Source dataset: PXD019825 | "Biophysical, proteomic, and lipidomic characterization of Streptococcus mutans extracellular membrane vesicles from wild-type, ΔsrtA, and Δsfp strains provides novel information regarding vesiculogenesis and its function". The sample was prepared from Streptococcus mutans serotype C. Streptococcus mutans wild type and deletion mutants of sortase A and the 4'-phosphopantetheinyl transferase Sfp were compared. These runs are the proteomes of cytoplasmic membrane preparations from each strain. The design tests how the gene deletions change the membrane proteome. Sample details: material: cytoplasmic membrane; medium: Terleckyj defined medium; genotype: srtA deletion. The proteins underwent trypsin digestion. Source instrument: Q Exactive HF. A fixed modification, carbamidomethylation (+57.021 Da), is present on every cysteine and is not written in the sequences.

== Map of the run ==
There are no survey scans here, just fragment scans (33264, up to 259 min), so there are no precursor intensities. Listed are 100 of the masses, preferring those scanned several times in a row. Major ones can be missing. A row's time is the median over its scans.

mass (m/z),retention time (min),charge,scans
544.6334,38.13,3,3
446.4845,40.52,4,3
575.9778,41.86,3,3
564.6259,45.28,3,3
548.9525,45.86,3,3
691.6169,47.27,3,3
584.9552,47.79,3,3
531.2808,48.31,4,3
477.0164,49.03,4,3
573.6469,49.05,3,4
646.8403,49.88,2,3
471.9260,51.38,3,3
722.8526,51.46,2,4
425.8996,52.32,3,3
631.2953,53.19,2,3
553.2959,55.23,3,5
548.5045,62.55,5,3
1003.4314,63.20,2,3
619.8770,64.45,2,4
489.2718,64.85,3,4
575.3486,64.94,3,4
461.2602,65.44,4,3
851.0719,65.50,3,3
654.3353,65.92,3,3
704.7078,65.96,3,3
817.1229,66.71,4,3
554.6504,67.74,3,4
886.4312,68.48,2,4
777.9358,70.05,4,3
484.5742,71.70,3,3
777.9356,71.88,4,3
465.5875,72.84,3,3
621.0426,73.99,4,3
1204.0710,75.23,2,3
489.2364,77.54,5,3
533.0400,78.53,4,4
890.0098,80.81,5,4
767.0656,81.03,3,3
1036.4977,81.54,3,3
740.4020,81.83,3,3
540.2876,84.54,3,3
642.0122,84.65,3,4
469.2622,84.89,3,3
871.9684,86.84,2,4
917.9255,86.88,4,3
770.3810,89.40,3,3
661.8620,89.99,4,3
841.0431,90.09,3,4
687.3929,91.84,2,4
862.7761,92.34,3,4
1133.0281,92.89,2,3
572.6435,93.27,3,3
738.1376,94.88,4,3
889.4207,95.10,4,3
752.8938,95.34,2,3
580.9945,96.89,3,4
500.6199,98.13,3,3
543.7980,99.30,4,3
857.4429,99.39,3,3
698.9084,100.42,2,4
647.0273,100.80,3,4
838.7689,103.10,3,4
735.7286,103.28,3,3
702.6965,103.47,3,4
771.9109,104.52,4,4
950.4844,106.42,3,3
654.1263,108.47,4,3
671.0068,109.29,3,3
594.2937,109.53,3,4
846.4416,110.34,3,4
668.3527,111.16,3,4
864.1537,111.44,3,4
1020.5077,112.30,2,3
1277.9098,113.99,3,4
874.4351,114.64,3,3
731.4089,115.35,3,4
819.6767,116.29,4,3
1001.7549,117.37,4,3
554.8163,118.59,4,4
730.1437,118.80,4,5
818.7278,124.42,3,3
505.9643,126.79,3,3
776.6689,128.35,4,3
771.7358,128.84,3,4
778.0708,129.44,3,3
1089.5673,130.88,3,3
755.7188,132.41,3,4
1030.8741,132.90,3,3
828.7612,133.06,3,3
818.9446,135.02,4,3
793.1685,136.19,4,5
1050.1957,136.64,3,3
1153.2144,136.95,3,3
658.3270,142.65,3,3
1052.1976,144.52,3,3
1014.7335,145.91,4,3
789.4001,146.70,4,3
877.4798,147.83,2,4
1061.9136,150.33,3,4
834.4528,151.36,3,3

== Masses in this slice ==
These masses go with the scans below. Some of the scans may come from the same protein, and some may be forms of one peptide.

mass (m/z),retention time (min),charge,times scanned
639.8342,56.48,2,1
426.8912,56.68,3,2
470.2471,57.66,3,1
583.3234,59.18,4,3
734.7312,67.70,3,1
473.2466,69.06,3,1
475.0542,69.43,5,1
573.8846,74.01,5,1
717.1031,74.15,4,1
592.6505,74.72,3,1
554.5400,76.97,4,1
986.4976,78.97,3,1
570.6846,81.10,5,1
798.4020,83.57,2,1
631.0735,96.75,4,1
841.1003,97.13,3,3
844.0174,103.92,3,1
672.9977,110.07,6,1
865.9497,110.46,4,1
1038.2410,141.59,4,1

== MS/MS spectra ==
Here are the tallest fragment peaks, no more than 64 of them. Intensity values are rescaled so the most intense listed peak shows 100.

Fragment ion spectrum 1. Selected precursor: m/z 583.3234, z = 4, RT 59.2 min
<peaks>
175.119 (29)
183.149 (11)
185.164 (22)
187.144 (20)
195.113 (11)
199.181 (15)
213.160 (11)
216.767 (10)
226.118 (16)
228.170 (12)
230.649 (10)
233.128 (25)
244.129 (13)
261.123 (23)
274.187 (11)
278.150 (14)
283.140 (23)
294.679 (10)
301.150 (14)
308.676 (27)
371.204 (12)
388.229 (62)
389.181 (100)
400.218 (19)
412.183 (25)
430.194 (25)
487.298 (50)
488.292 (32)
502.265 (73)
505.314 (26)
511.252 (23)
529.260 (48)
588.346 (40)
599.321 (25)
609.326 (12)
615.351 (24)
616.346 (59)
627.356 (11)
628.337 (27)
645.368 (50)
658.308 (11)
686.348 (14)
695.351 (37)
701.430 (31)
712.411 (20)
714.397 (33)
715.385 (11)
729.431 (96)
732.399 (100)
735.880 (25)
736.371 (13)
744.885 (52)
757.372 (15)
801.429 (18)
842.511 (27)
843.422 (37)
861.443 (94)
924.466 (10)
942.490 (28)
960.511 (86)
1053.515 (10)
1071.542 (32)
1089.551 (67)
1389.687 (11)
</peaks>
ID: KVPYQLIVGDKEVESGTVNVR - 99%
From: a variant or close relative of Threonine--tRNA ligase (thrS, Q8DT12)
Matched peaks: y1 (175.119); internal IV-CO (185.164); internal IV (213.160); b2 (228.170); internal PY-CO (233.128); internal DK (244.129); internal PY (261.123); y2 (274.187); y5++ (294.679); internal GDK (301.150); b5++ (308.676); y3-NH3 (371.204); y3 (388.229); internal PYQ (389.181); internal VGDK (400.218); internal GDKE (430.194); y4 (487.298); y18++++ (502.265); y5 (588.346); b5-NH3 (599.321); y11++ (609.326); internal PYQLI (615.351); b5 (616.346); y6-H2O (627.356); y6-NH3 (628.337); y6 (645.368); y13-H2O++ (686.348); y13++ (695.351); a6 (701.430); b6 (729.431); y7 (732.399); y14-H2O++ (735.880); y14-NH3++ (736.371); y14++ (744.885); y15++ (801.429); b7 (842.511); y8 (861.443); y9 (960.511); y10-H2O (1071.542); y10 (1089.551); y13 (1389.687)

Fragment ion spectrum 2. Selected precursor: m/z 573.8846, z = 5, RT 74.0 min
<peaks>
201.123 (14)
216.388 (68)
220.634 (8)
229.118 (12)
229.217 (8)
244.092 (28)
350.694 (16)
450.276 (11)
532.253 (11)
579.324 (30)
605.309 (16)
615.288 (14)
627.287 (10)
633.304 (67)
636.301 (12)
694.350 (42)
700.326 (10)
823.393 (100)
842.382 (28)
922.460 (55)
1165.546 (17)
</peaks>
ID: VREM[Oxidation]TLNDGHTFVALDQVEDEFKR - 90%
From: Threonine--tRNA ligase (thrS, Q8DT12)
Matched peaks: internal LD-CO (201.123); internal LD (229.118); internal DQ (244.092); b4 (532.253); y4 (579.324); a5 (605.309); b5-H2O (615.288); b11-NH3++ (627.287); b5 (633.304); y5 (694.350); b12-H2O++ (700.326); y6 (823.393); y7 (922.460); y9 (1165.546)

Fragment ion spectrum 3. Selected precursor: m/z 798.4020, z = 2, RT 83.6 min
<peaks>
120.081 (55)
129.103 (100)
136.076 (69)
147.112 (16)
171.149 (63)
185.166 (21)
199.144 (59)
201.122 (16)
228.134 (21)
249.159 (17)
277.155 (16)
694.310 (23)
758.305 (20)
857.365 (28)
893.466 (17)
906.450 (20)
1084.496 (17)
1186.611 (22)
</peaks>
ID: VVEALNLVDM[Oxidation]SDFK - 90%
From: Energy-coupling factor transporter ATP-binding protein EcfA1 (ecfA1, Q8DRR9)
Matched peaks: Imm-F (120.081); y1-H2O (129.103); y1 (147.112); a2 (171.149); b2 (199.144); internal LN (228.134); y2-NH3 (277.155); y6 (758.305); y7 (857.365); y8-CH4SO (906.450); y9 (1084.496)

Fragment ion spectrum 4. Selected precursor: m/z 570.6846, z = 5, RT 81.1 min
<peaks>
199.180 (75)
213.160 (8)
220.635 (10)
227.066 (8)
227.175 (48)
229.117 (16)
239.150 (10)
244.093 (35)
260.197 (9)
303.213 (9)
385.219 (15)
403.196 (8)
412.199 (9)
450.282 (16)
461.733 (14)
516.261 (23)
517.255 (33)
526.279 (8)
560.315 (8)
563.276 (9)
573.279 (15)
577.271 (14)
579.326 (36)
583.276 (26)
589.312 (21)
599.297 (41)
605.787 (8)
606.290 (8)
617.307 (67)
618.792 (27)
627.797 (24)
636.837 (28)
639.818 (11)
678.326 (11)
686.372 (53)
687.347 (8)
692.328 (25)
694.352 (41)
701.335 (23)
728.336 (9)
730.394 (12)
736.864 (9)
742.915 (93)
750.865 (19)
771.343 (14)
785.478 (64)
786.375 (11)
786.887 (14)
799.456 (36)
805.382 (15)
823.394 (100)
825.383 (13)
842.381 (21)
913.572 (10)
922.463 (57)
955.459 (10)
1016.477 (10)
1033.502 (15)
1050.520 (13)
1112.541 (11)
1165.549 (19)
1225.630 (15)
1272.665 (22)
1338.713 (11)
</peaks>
Relative to scan 2, the neutral mass is about 16.00 Da lighter. The peaks in common include scan 2's y4, y5, y6, y7 and y9. Shifted by that mass: scan 2's b4 to 516.261, b5 to 617.307.
ID: VREMTLNDGHTFVALDQVEDEFKR - 99%
From: Threonine--tRNA ligase (thrS, Q8DT12)
Matched peaks: internal LD (229.117); b2-NH3 (239.150); internal DQ (244.093); y2 (303.213); b3 (385.219); y6-H2O++ (403.196); y6++ (412.199); y3 (450.282); y7++ (461.733); b4 (516.261); y8-NH3++ (517.255); b10++ (577.271); y4 (579.326); y9++ (583.276); a5 (589.312); b5-H2O (599.297); b5 (617.307); b11-H2O++ (618.792); b11++ (627.797); y10++ (639.818); b12-H2O++ (692.328); y5 (694.352); b12++ (701.335); b6 (730.394); b13++ (750.865); b14++ (786.375); y6-H2O (805.382); y6 (823.394); y7 (922.463); b17-H2O++ (955.459); b9 (1016.477); y8-NH3 (1033.502); y8 (1050.520); y9 (1165.549)
Likely interfering peptide: ILIVDDEKPISDIIK (3+, m/z 571.00): b2 (227.175); y2 (260.197); y7 (785.478); y8 (913.572); y11 (1272.665); b12 (1338.713)

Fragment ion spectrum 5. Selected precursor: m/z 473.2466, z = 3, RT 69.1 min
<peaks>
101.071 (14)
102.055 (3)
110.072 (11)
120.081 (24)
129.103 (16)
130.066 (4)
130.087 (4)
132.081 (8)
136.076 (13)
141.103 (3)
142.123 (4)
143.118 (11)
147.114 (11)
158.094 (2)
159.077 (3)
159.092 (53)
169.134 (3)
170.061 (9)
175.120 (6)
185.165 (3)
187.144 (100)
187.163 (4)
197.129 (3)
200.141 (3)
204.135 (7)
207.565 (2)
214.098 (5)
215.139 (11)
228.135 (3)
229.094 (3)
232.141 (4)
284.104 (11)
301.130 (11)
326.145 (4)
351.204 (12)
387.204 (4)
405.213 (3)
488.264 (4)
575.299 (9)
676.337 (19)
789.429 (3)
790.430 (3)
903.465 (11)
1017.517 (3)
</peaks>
ID: TLWNNLTSHFGK - 99%
From: Ribosomal RNA small subunit methyltransferase A (rsmA, P59156)
Matched peaks: Imm-H (110.072); Imm-F (120.081); y1-H2O (129.103); y1-NH3 (130.087); y1 (147.114); Imm-W (159.092); a2 (187.144); b2-H2O (197.129); internal NL-CO (200.141); y2 (204.135); b2 (215.139); internal NL (228.135); internal NN (229.094); internal WN (301.130); internal TSH (326.145); y3 (351.204); y4 (488.264); y5 (575.299); y6 (676.337); y7 (789.429); y8 (903.465); y9 (1017.517)

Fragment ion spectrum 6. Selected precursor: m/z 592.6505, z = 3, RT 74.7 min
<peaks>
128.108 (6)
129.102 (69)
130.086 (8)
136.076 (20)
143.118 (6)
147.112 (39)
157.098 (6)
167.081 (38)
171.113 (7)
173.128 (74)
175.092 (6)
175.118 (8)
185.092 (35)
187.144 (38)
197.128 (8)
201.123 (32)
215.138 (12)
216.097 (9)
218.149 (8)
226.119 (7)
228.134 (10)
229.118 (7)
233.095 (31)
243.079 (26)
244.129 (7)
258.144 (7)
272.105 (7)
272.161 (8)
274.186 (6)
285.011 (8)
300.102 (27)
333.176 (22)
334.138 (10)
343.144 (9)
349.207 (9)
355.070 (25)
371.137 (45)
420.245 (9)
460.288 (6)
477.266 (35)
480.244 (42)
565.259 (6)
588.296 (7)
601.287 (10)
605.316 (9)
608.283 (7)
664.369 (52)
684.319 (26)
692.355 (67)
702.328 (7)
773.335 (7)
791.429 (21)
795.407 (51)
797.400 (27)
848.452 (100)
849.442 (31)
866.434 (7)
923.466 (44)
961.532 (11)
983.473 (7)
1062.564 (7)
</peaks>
ID: ISDLDGLTIGVSQGATTK - 99%
From: Transporter substrate-binding domain-containing protein (IGS65_001110, A0AAX1K2U7)
Matched peaks: y1-H2O (129.102); y1-NH3 (130.086); y1 (147.112); a2 (173.128); b2 (201.123); internal GVS-H2O (226.119); internal GVS (244.129); internal GLT (272.161); y3 (349.207); y4 (420.245); y5 (477.266); y6-NH3 (588.296); b6 (601.287); y6 (605.316); y7 (692.355); y8 (791.429); b8-H2O (797.400); y9 (848.452); y10 (961.532); y11 (1062.564)

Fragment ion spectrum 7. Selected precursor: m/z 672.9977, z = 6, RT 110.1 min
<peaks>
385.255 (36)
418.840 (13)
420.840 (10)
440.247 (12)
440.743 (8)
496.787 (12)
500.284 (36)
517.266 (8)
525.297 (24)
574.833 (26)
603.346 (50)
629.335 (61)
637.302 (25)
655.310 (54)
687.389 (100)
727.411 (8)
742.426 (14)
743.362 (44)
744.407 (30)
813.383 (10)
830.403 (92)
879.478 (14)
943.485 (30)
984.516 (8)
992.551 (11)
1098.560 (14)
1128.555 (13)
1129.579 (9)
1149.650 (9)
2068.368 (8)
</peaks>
ID: RLFPDIHLGVGPAIQDGFYYDTDNEAGQISNEDLPR - 90%
From: Threonine--tRNA ligase (thrS, Q8DT12)
Matched peaks: y3 (385.255); b7++ (440.247); b8++ (496.787); y4 (500.284); b9++ (525.297); b10++ (574.833); b11++ (603.346); b5 (629.335); b13++ (687.389); b6 (742.426); y6 (743.362); y7-NH3 (813.383); y7 (830.403); b7 (879.478); y8 (943.485); b8 (992.551); y10 (1128.555)

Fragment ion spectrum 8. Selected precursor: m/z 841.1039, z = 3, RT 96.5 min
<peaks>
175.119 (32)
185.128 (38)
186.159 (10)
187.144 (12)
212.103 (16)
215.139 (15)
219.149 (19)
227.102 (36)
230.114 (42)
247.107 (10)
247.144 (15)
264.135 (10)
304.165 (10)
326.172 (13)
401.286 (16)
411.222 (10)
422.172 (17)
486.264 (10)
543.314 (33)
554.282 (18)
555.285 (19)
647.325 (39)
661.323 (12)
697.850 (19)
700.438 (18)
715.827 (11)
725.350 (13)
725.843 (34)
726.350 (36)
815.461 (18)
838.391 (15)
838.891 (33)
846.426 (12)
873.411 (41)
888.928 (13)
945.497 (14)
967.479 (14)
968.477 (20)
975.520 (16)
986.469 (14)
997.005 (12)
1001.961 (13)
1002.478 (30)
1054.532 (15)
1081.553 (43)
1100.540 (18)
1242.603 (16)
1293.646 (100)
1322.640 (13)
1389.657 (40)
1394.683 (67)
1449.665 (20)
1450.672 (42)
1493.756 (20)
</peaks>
ID: AITQDGSIEIVTPDHEDALDILR - 90%
From: Threonine--tRNA ligase (thrS, Q8DT12)
Matched peaks: y1 (175.119); b2 (185.128); y3 (401.286); y11++ (647.325); y12++ (697.850); y6 (700.438); y7 (815.461); y18++ (997.005); y19++ (1054.532); y9 (1081.553); y11 (1293.646); y12 (1394.683); y13 (1493.756)

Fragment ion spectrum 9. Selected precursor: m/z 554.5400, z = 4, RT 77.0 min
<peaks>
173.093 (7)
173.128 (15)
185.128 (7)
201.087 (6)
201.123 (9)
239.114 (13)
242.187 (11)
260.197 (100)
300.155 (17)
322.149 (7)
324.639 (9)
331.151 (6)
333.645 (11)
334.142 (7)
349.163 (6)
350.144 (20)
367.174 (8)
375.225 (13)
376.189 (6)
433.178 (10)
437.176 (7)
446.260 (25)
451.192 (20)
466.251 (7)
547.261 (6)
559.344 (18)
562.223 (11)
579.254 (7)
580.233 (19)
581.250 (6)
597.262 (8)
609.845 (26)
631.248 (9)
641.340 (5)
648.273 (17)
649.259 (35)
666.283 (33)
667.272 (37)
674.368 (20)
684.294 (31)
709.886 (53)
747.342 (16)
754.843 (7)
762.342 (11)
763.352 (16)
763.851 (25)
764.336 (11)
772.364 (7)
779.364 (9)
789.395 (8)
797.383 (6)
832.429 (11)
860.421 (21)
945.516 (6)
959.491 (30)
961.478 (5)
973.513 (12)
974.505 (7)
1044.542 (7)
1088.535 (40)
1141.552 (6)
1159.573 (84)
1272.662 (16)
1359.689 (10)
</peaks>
ID: QTHTESIAEFRENILADIK - 99%
From: Threonine--tRNA ligase (thrS, Q8DT12)
Matched peaks: internal AE-CO (173.093); internal SI-CO (173.128); internal IA (185.128); internal AE (201.087); internal SI (201.123); internal TH (239.114); y2-H2O (242.187); y2 (260.197); internal LAD (300.155); b6-H2O++ (333.645); b6-NH3++ (334.142); b3-H2O (349.163); b3-NH3 (350.144); b3 (367.174); y3 (375.225); y4 (446.260); b4-NH3 (451.192); internal FREN (547.261); y5 (559.344); b5-H2O (579.254); b5-NH3 (580.233); b5 (597.262); y10++ (609.845); b6-H2O (666.283); b6-NH3 (667.272); y11++ (674.368); b6 (684.294); y12++ (709.886); b13-H2O++ (763.352); b13-NH3++ (763.851); b13++ (772.364); b7-H2O (779.364); b7 (797.383)

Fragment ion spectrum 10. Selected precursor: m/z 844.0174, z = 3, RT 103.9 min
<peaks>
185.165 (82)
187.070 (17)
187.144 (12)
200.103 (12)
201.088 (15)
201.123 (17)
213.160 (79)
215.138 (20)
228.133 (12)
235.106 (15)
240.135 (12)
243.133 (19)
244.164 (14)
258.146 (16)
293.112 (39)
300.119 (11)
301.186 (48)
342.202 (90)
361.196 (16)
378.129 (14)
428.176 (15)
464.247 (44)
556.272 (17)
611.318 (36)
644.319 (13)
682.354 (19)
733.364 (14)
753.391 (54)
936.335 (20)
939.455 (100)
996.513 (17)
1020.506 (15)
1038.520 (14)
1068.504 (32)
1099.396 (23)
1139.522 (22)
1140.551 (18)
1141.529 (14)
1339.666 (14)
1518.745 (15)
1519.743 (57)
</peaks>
ID: AAMDDM[Oxidation]GLDYYEAEGEAAFYGPK - 55% or AAM[Oxidation]DDMGLDYYEAEGEAAFYGPK - 45%
From: Threonine--tRNA ligase (thrS, Q8DT12)
Matched peaks for the first candidate: y2 (244.164); y3 (301.186); y4 (464.247); y5 (611.318); y6 (682.354); y7 (753.391); b9 (936.335); y9 (939.455); y10 (1068.504); b10 (1099.396); y11 (1139.522)

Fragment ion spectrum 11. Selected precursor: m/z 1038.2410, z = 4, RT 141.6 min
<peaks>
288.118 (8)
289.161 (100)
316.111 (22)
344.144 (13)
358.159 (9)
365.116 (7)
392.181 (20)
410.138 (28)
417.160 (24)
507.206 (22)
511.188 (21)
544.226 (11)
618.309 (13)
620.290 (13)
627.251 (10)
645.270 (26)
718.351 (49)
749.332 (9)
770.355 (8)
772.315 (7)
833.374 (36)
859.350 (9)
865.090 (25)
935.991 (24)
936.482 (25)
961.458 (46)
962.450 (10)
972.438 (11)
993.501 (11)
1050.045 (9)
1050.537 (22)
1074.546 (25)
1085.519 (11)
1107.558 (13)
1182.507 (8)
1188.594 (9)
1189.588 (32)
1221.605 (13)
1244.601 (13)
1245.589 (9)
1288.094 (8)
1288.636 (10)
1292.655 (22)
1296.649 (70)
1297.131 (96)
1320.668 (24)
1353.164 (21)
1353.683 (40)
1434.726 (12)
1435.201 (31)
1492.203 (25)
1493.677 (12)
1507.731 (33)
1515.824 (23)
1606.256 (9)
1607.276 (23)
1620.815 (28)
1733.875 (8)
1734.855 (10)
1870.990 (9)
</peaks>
ID: unassigned

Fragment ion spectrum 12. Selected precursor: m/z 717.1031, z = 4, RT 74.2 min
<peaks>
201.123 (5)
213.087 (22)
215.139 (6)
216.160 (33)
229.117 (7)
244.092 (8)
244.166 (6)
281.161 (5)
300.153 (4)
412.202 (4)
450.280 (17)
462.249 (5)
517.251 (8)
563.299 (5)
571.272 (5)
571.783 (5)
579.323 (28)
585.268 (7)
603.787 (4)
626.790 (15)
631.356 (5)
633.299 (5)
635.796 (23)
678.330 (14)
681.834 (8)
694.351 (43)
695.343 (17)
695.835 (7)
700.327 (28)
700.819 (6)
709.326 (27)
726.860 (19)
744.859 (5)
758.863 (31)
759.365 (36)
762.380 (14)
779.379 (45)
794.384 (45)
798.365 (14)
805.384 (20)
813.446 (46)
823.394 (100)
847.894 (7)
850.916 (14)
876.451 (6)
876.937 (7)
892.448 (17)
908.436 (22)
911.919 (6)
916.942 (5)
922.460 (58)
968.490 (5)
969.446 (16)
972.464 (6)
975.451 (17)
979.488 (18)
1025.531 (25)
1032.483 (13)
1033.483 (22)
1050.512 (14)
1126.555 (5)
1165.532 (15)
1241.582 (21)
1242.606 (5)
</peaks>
The same neutral mass as scan 2, at another charge and at about the same time. Recurring here: scan 2's b5, y4, y5, y6, y7 and y9.
ID: VREM[Oxidation]TLNDGHTFVALDQVEDEFKR - 99%
From: Threonine--tRNA ligase (thrS, Q8DT12)
Matched peaks: internal LD-CO (201.123); internal TL (215.139); internal LD (229.117); internal DQ (244.092); y4-H2O++ (281.161); internal ALD (300.153); y6++ (412.202); y3 (450.280); y8-NH3++ (517.251); y4 (579.323); b10++ (585.268); b11-H2O++ (626.790); b5 (633.299); b11++ (635.796); y5 (694.351); b12-H2O++ (700.327); b12-NH3++ (700.819); b12++ (709.326); b13++ (758.863); b13++ isotope (759.365); b14++ (794.384); y6-H2O (805.384); y6 (823.394); b15++ (850.916); b16++ (908.436); y7 (922.460); b17++ (972.464); b8 (975.451); b9 (1032.483); y8-NH3 (1033.483); y8 (1050.512); y9 (1165.532)
Likely interfering peptide: KLQVGDTAPDFSLTDTDLSK (3+, m/z 717.70): y5 (563.299); y6 (678.330); y7 (779.379); b8 (813.446); y9 (979.488); y10 (1126.555); y11 (1241.582)

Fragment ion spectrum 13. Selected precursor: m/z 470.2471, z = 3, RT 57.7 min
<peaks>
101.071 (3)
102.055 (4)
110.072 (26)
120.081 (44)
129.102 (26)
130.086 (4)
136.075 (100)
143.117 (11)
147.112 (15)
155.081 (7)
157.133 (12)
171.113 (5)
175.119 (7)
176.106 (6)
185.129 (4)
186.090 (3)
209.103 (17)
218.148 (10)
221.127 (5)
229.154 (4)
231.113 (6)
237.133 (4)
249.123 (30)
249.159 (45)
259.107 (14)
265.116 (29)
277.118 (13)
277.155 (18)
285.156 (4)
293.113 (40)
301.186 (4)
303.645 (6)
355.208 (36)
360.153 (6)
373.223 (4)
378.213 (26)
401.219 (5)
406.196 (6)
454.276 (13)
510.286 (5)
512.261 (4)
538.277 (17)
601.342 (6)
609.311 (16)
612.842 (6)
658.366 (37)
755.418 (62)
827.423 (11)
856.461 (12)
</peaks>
ID: IYEFTPGFVHAK - 99%
From: Uncharacterized protein SMU_988 (SMU_988, P34001)
Matched peaks: Imm-E (102.055); Imm-H (110.072); Imm-F (120.081); y1-H2O (129.102); y1-NH3 (130.086); Imm-Y (136.075); y1 (147.112); internal PG (155.081); internal HA (209.103); y2 (218.148); internal FT-CO (221.127); internal FT-H2O (231.113); internal VH (237.133); internal FT (249.123); a2 (249.159); internal EF-H2O (259.107); internal YE-CO (265.116); internal EF (277.118); b2 (277.155); internal YE (293.113); y3 (355.208); y7++ (378.213); internal PGFV (401.219); b3 (406.196); y4 (454.276); internal PGFVH (538.277); y5 (601.342); internal PGFVHA (609.311); y6 (658.366); y7 (755.418); y8 (856.461)

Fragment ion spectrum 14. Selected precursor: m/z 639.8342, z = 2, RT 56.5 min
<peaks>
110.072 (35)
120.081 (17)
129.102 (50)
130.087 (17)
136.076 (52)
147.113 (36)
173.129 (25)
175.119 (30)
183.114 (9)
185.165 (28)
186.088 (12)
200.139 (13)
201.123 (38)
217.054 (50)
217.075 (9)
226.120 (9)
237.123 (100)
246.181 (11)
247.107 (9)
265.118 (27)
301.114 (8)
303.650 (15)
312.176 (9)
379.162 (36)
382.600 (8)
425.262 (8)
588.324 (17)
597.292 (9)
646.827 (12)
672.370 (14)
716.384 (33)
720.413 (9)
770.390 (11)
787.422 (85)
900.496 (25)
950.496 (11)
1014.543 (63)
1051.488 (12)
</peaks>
ID: TYNLAQYLHR - 99%
From: Uncharacterized protein SMU_988 (SMU_988, P34001)
Matched peaks: Imm-H (110.072); Imm-Y (136.076); y1 (175.119); a2 (237.123); b2-H2O (247.107); b2 (265.118); y2 (312.176); b3 (379.162); y3 (425.262); y4 (588.324); y5 (716.384); y6-NH3 (770.390); y6 (787.422); y7 (900.496); y8 (1014.543)

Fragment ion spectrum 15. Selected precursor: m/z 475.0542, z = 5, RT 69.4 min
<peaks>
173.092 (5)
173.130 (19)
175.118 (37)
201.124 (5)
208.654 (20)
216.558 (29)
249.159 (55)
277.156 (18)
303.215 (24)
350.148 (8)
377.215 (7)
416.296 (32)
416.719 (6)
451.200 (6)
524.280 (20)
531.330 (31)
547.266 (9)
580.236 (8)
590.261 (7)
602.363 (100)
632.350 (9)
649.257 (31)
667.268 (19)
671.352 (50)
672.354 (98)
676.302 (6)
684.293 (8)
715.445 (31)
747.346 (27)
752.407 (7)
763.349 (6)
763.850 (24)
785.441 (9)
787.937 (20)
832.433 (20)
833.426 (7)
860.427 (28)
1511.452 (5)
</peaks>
Against scan 9, this peptide measures about 156.10 Da heavier. Shared peaks include that scan's b6. Shifted by that mass, divided by the ion's charge: scan 9's y2 to 416.296 (y3 here), y3 to 531.330 (y4 here), y4 to 602.363 (y5 here), y5 to 715.445 (y6 here), y11++ to 752.407 (y12++ here).
ID: QTHTESIAEFRENILADIKR - 90%
From: Threonine--tRNA ligase (thrS, Q8DT12)
Matched peaks: internal SI-CO (173.130); y1 (175.118); internal SI (201.124); y3++ (208.654); y2 (303.215); b3-NH3 (350.148); y3 (416.296); b4-NH3 (451.200); y4 (531.330); internal FREN (547.266); b5-NH3 (580.236); y5 (602.363); b6-NH3 (667.268); b6 (684.293); y6 (715.445); y12++ (752.407); b13-H2O++ (763.349); b13-NH3++ (763.850); y13++ (787.937)

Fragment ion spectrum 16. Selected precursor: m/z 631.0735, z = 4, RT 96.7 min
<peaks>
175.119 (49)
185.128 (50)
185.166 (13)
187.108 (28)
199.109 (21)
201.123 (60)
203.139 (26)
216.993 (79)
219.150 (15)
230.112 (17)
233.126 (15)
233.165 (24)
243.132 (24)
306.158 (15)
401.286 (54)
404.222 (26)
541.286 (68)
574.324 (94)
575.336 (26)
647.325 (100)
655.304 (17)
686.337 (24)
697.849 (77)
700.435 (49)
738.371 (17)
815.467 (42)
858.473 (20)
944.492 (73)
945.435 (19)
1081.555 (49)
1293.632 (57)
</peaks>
The same neutral mass as scan 8, in a different charge state and at about the same time. Shared peaks include that scan's y1, y3, y6, y7, y9, y11, y11++ and y12++.
ID: AITQDGSIEIVTPDHEDALDILR - 90%
From: Threonine--tRNA ligase (thrS, Q8DT12)
Matched peaks: y1 (175.119); b2 (185.128); internal TP (199.109); internal SI (201.123); internal TQ (230.112); internal IE (243.132); y3 (401.286); y9++ (541.286); y11++ (647.325); b7-H2O (655.304); y12++ (697.849); y6 (700.435); y13-H2O++ (738.371); y7 (815.467); y8 (944.492); y9 (1081.555); y11 (1293.632)

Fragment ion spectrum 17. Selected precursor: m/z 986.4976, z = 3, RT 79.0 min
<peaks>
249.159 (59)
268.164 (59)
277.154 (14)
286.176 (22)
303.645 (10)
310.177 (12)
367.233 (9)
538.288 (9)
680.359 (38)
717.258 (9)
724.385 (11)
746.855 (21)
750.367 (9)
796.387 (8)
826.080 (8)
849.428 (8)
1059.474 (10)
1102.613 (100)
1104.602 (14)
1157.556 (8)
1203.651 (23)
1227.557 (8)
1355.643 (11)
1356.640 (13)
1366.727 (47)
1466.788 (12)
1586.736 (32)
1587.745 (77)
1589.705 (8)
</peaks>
ID: YITDKEVASGYQHVYTPPIASVDLYK - 90%
From: Threonine--tRNA ligase (thrS, Q8DT12)
Matched peaks: a2 (249.159); b2 (277.154); y2 (310.177); y4 (538.288); y6 (724.385); b13++ (746.855); b6 (750.367); b14++ (796.387); b7 (849.428); y10 (1102.613); y11 (1203.651); b12 (1355.643); b12 isotope (1356.640); y12 (1366.727)

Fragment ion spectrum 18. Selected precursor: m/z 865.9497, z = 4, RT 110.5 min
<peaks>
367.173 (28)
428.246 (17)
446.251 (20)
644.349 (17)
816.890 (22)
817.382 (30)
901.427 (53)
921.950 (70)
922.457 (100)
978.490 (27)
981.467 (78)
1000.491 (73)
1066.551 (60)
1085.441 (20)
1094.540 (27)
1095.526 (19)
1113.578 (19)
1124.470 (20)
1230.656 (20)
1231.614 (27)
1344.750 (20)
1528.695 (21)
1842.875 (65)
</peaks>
ID: GAFPTWLAPHQVTVIPISNEAHIDYAWEVAK - 60%
From: Threonine--tRNA ligase (thrS, Q8DT12), if the peptide is right
Matched peaks: y4-H2O (428.246); y14++ (816.890); y16++ (921.950); y16++ isotope (922.457); y17++ (978.490); y8 (981.467); y9 (1094.540); y10 (1231.614); y13-NH3 (1528.695); y16 (1842.875)

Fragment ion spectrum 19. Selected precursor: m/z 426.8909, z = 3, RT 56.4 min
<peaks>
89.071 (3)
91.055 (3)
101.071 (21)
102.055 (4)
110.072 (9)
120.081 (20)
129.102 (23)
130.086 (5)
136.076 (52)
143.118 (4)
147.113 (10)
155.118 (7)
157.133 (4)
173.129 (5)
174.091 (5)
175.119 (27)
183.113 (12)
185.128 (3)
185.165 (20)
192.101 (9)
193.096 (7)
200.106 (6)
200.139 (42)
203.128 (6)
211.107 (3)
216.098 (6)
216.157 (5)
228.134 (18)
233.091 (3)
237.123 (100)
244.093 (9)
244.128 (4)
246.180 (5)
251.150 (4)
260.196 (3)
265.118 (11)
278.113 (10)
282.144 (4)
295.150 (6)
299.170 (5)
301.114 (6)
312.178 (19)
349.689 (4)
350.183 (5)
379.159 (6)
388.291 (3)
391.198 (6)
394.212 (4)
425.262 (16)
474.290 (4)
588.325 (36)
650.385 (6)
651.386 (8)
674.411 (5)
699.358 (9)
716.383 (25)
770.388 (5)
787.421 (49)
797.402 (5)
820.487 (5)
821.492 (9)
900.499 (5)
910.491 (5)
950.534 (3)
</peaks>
The same neutral mass as scan 14, in a different charge state and at about the same time. Shared peaks include scan 14's b3, y1, y2, y3, y4, y5, y6 and y7.
ID: TYNLAQYLHR - 99%
From: Uncharacterized protein SMU_988 (SMU_988, P34001)
Matched peaks: Imm-Q (101.071); Imm-H (110.072); Imm-Y (136.076); internal LA-CO (157.133); y1 (175.119); internal LA (185.128); internal NL-CO (200.139); internal NL (228.134); a2 (237.123); internal LH (251.150); b2 (265.118); internal YN (278.113); y2-NH3 (295.150); internal NLA (299.170); y2 (312.178); y5-NH3++ (350.183); b3 (379.159); internal YNL (391.198); y6++ (394.212); y3 (425.262); y4 (588.325); y5-NH3 (699.358); y5 (716.383); y6-NH3 (770.388); y6 (787.421); y7 (900.499)

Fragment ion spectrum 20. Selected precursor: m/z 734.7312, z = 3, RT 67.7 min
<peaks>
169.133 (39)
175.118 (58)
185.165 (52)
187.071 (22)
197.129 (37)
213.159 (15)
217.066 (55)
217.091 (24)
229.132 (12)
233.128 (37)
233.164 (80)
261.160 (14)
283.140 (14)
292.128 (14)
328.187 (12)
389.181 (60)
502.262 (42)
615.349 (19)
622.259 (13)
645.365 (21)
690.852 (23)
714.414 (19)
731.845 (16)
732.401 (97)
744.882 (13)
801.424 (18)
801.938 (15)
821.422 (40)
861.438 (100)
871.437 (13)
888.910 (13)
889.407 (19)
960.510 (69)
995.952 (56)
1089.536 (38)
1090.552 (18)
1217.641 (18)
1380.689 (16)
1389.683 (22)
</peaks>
Against scan 1, this peptide measures about 128.09 Da lighter. Shared peaks include that scan's y1, y6, y7, y8, y9, y13, y14++ and y15++. Shifted by that mass: that scan's b7 to 714.414 (b6 here).
ID: VPYQLIVGDKEVESGTVNVR - 99%
From: a variant or close relative of Threonine--tRNA ligase (thrS, Q8DT12)
Matched peaks: a2 (169.133); y1 (175.118); internal IV-CO (185.165); b2 (197.129); internal IV (213.159); internal YQ (292.128); internal PYQ (389.181); internal PYQL (502.262); internal PYQLI (615.349); y6 (645.365); b6 (714.414); y7 (732.401); y14++ (744.882); y15++ (801.424); y8 (861.438); y9 (960.510); y11 (1217.641); y13 (1389.683)

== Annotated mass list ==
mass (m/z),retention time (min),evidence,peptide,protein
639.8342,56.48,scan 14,TYNLAQYLHR,SMU_988
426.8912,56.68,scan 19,TYNLAQYLHR,SMU_988
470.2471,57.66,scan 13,IYEFTPGFVHAK,SMU_988
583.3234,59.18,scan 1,KVPYQLIVGDKEVESGTVNVR,a variant or close relative of thrS
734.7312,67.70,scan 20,VPYQLIVGDKEVESGTVNVR,a variant or close relative of thrS
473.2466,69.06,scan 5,TLWNNLTSHFGK,rsmA
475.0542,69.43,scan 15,QTHTESIAEFRENILADIKR,thrS
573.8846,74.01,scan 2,VREM[Oxidation]TLNDGHTFVALDQVEDEFKR,thrS
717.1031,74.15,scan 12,VREM[Oxidation]TLNDGHTFVALDQVEDEFKR,thrS
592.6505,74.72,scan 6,ISDLDGLTIGVSQGATTK,Transporter substrate-binding domain-containing protein (A0AAX1K2U7)
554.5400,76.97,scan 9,QTHTESIAEFRENILADIK,thrS
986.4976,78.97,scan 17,YITDKEVASGYQHVYTPPIASVDLYK,thrS
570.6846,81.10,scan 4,VREMTLNDGHTFVALDQVEDEFKR,thrS
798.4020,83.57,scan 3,VVEALNLVDM[Oxidation]SDFK,ecfA1
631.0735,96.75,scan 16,AITQDGSIEIVTPDHEDALDILR,thrS
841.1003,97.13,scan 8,AITQDGSIEIVTPDHEDALDILR,thrS
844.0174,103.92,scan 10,AAMDDM[Oxidation]GLDYYEAEGEAAFYGPK (site uncertain),thrS
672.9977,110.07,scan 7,RLFPDIHLGVGPAIQDGFYYDTDNEAGQISNEDLPR,thrS
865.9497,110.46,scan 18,GAFPTWLAPHQVTVIPISNEAHIDYAWEVAK (uncertain),"thrS, if the peptide is right"
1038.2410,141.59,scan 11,no label,-

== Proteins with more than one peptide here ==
- Scans 1, 2, 4, 7, 8, 9, 10, 12, 15, 16, 17 and 20: 9 peptides of Threonine--tRNA ligase (thrS, Q8DT12) or of its close relatives. Scan 18 may belong here too.
- Scans 13, 14 and 19: 2 peptides of Uncharacterized protein SMU_988 (SMU_988, P34001). These scans cover residues 80-89 and 370-381 of its 461 residues.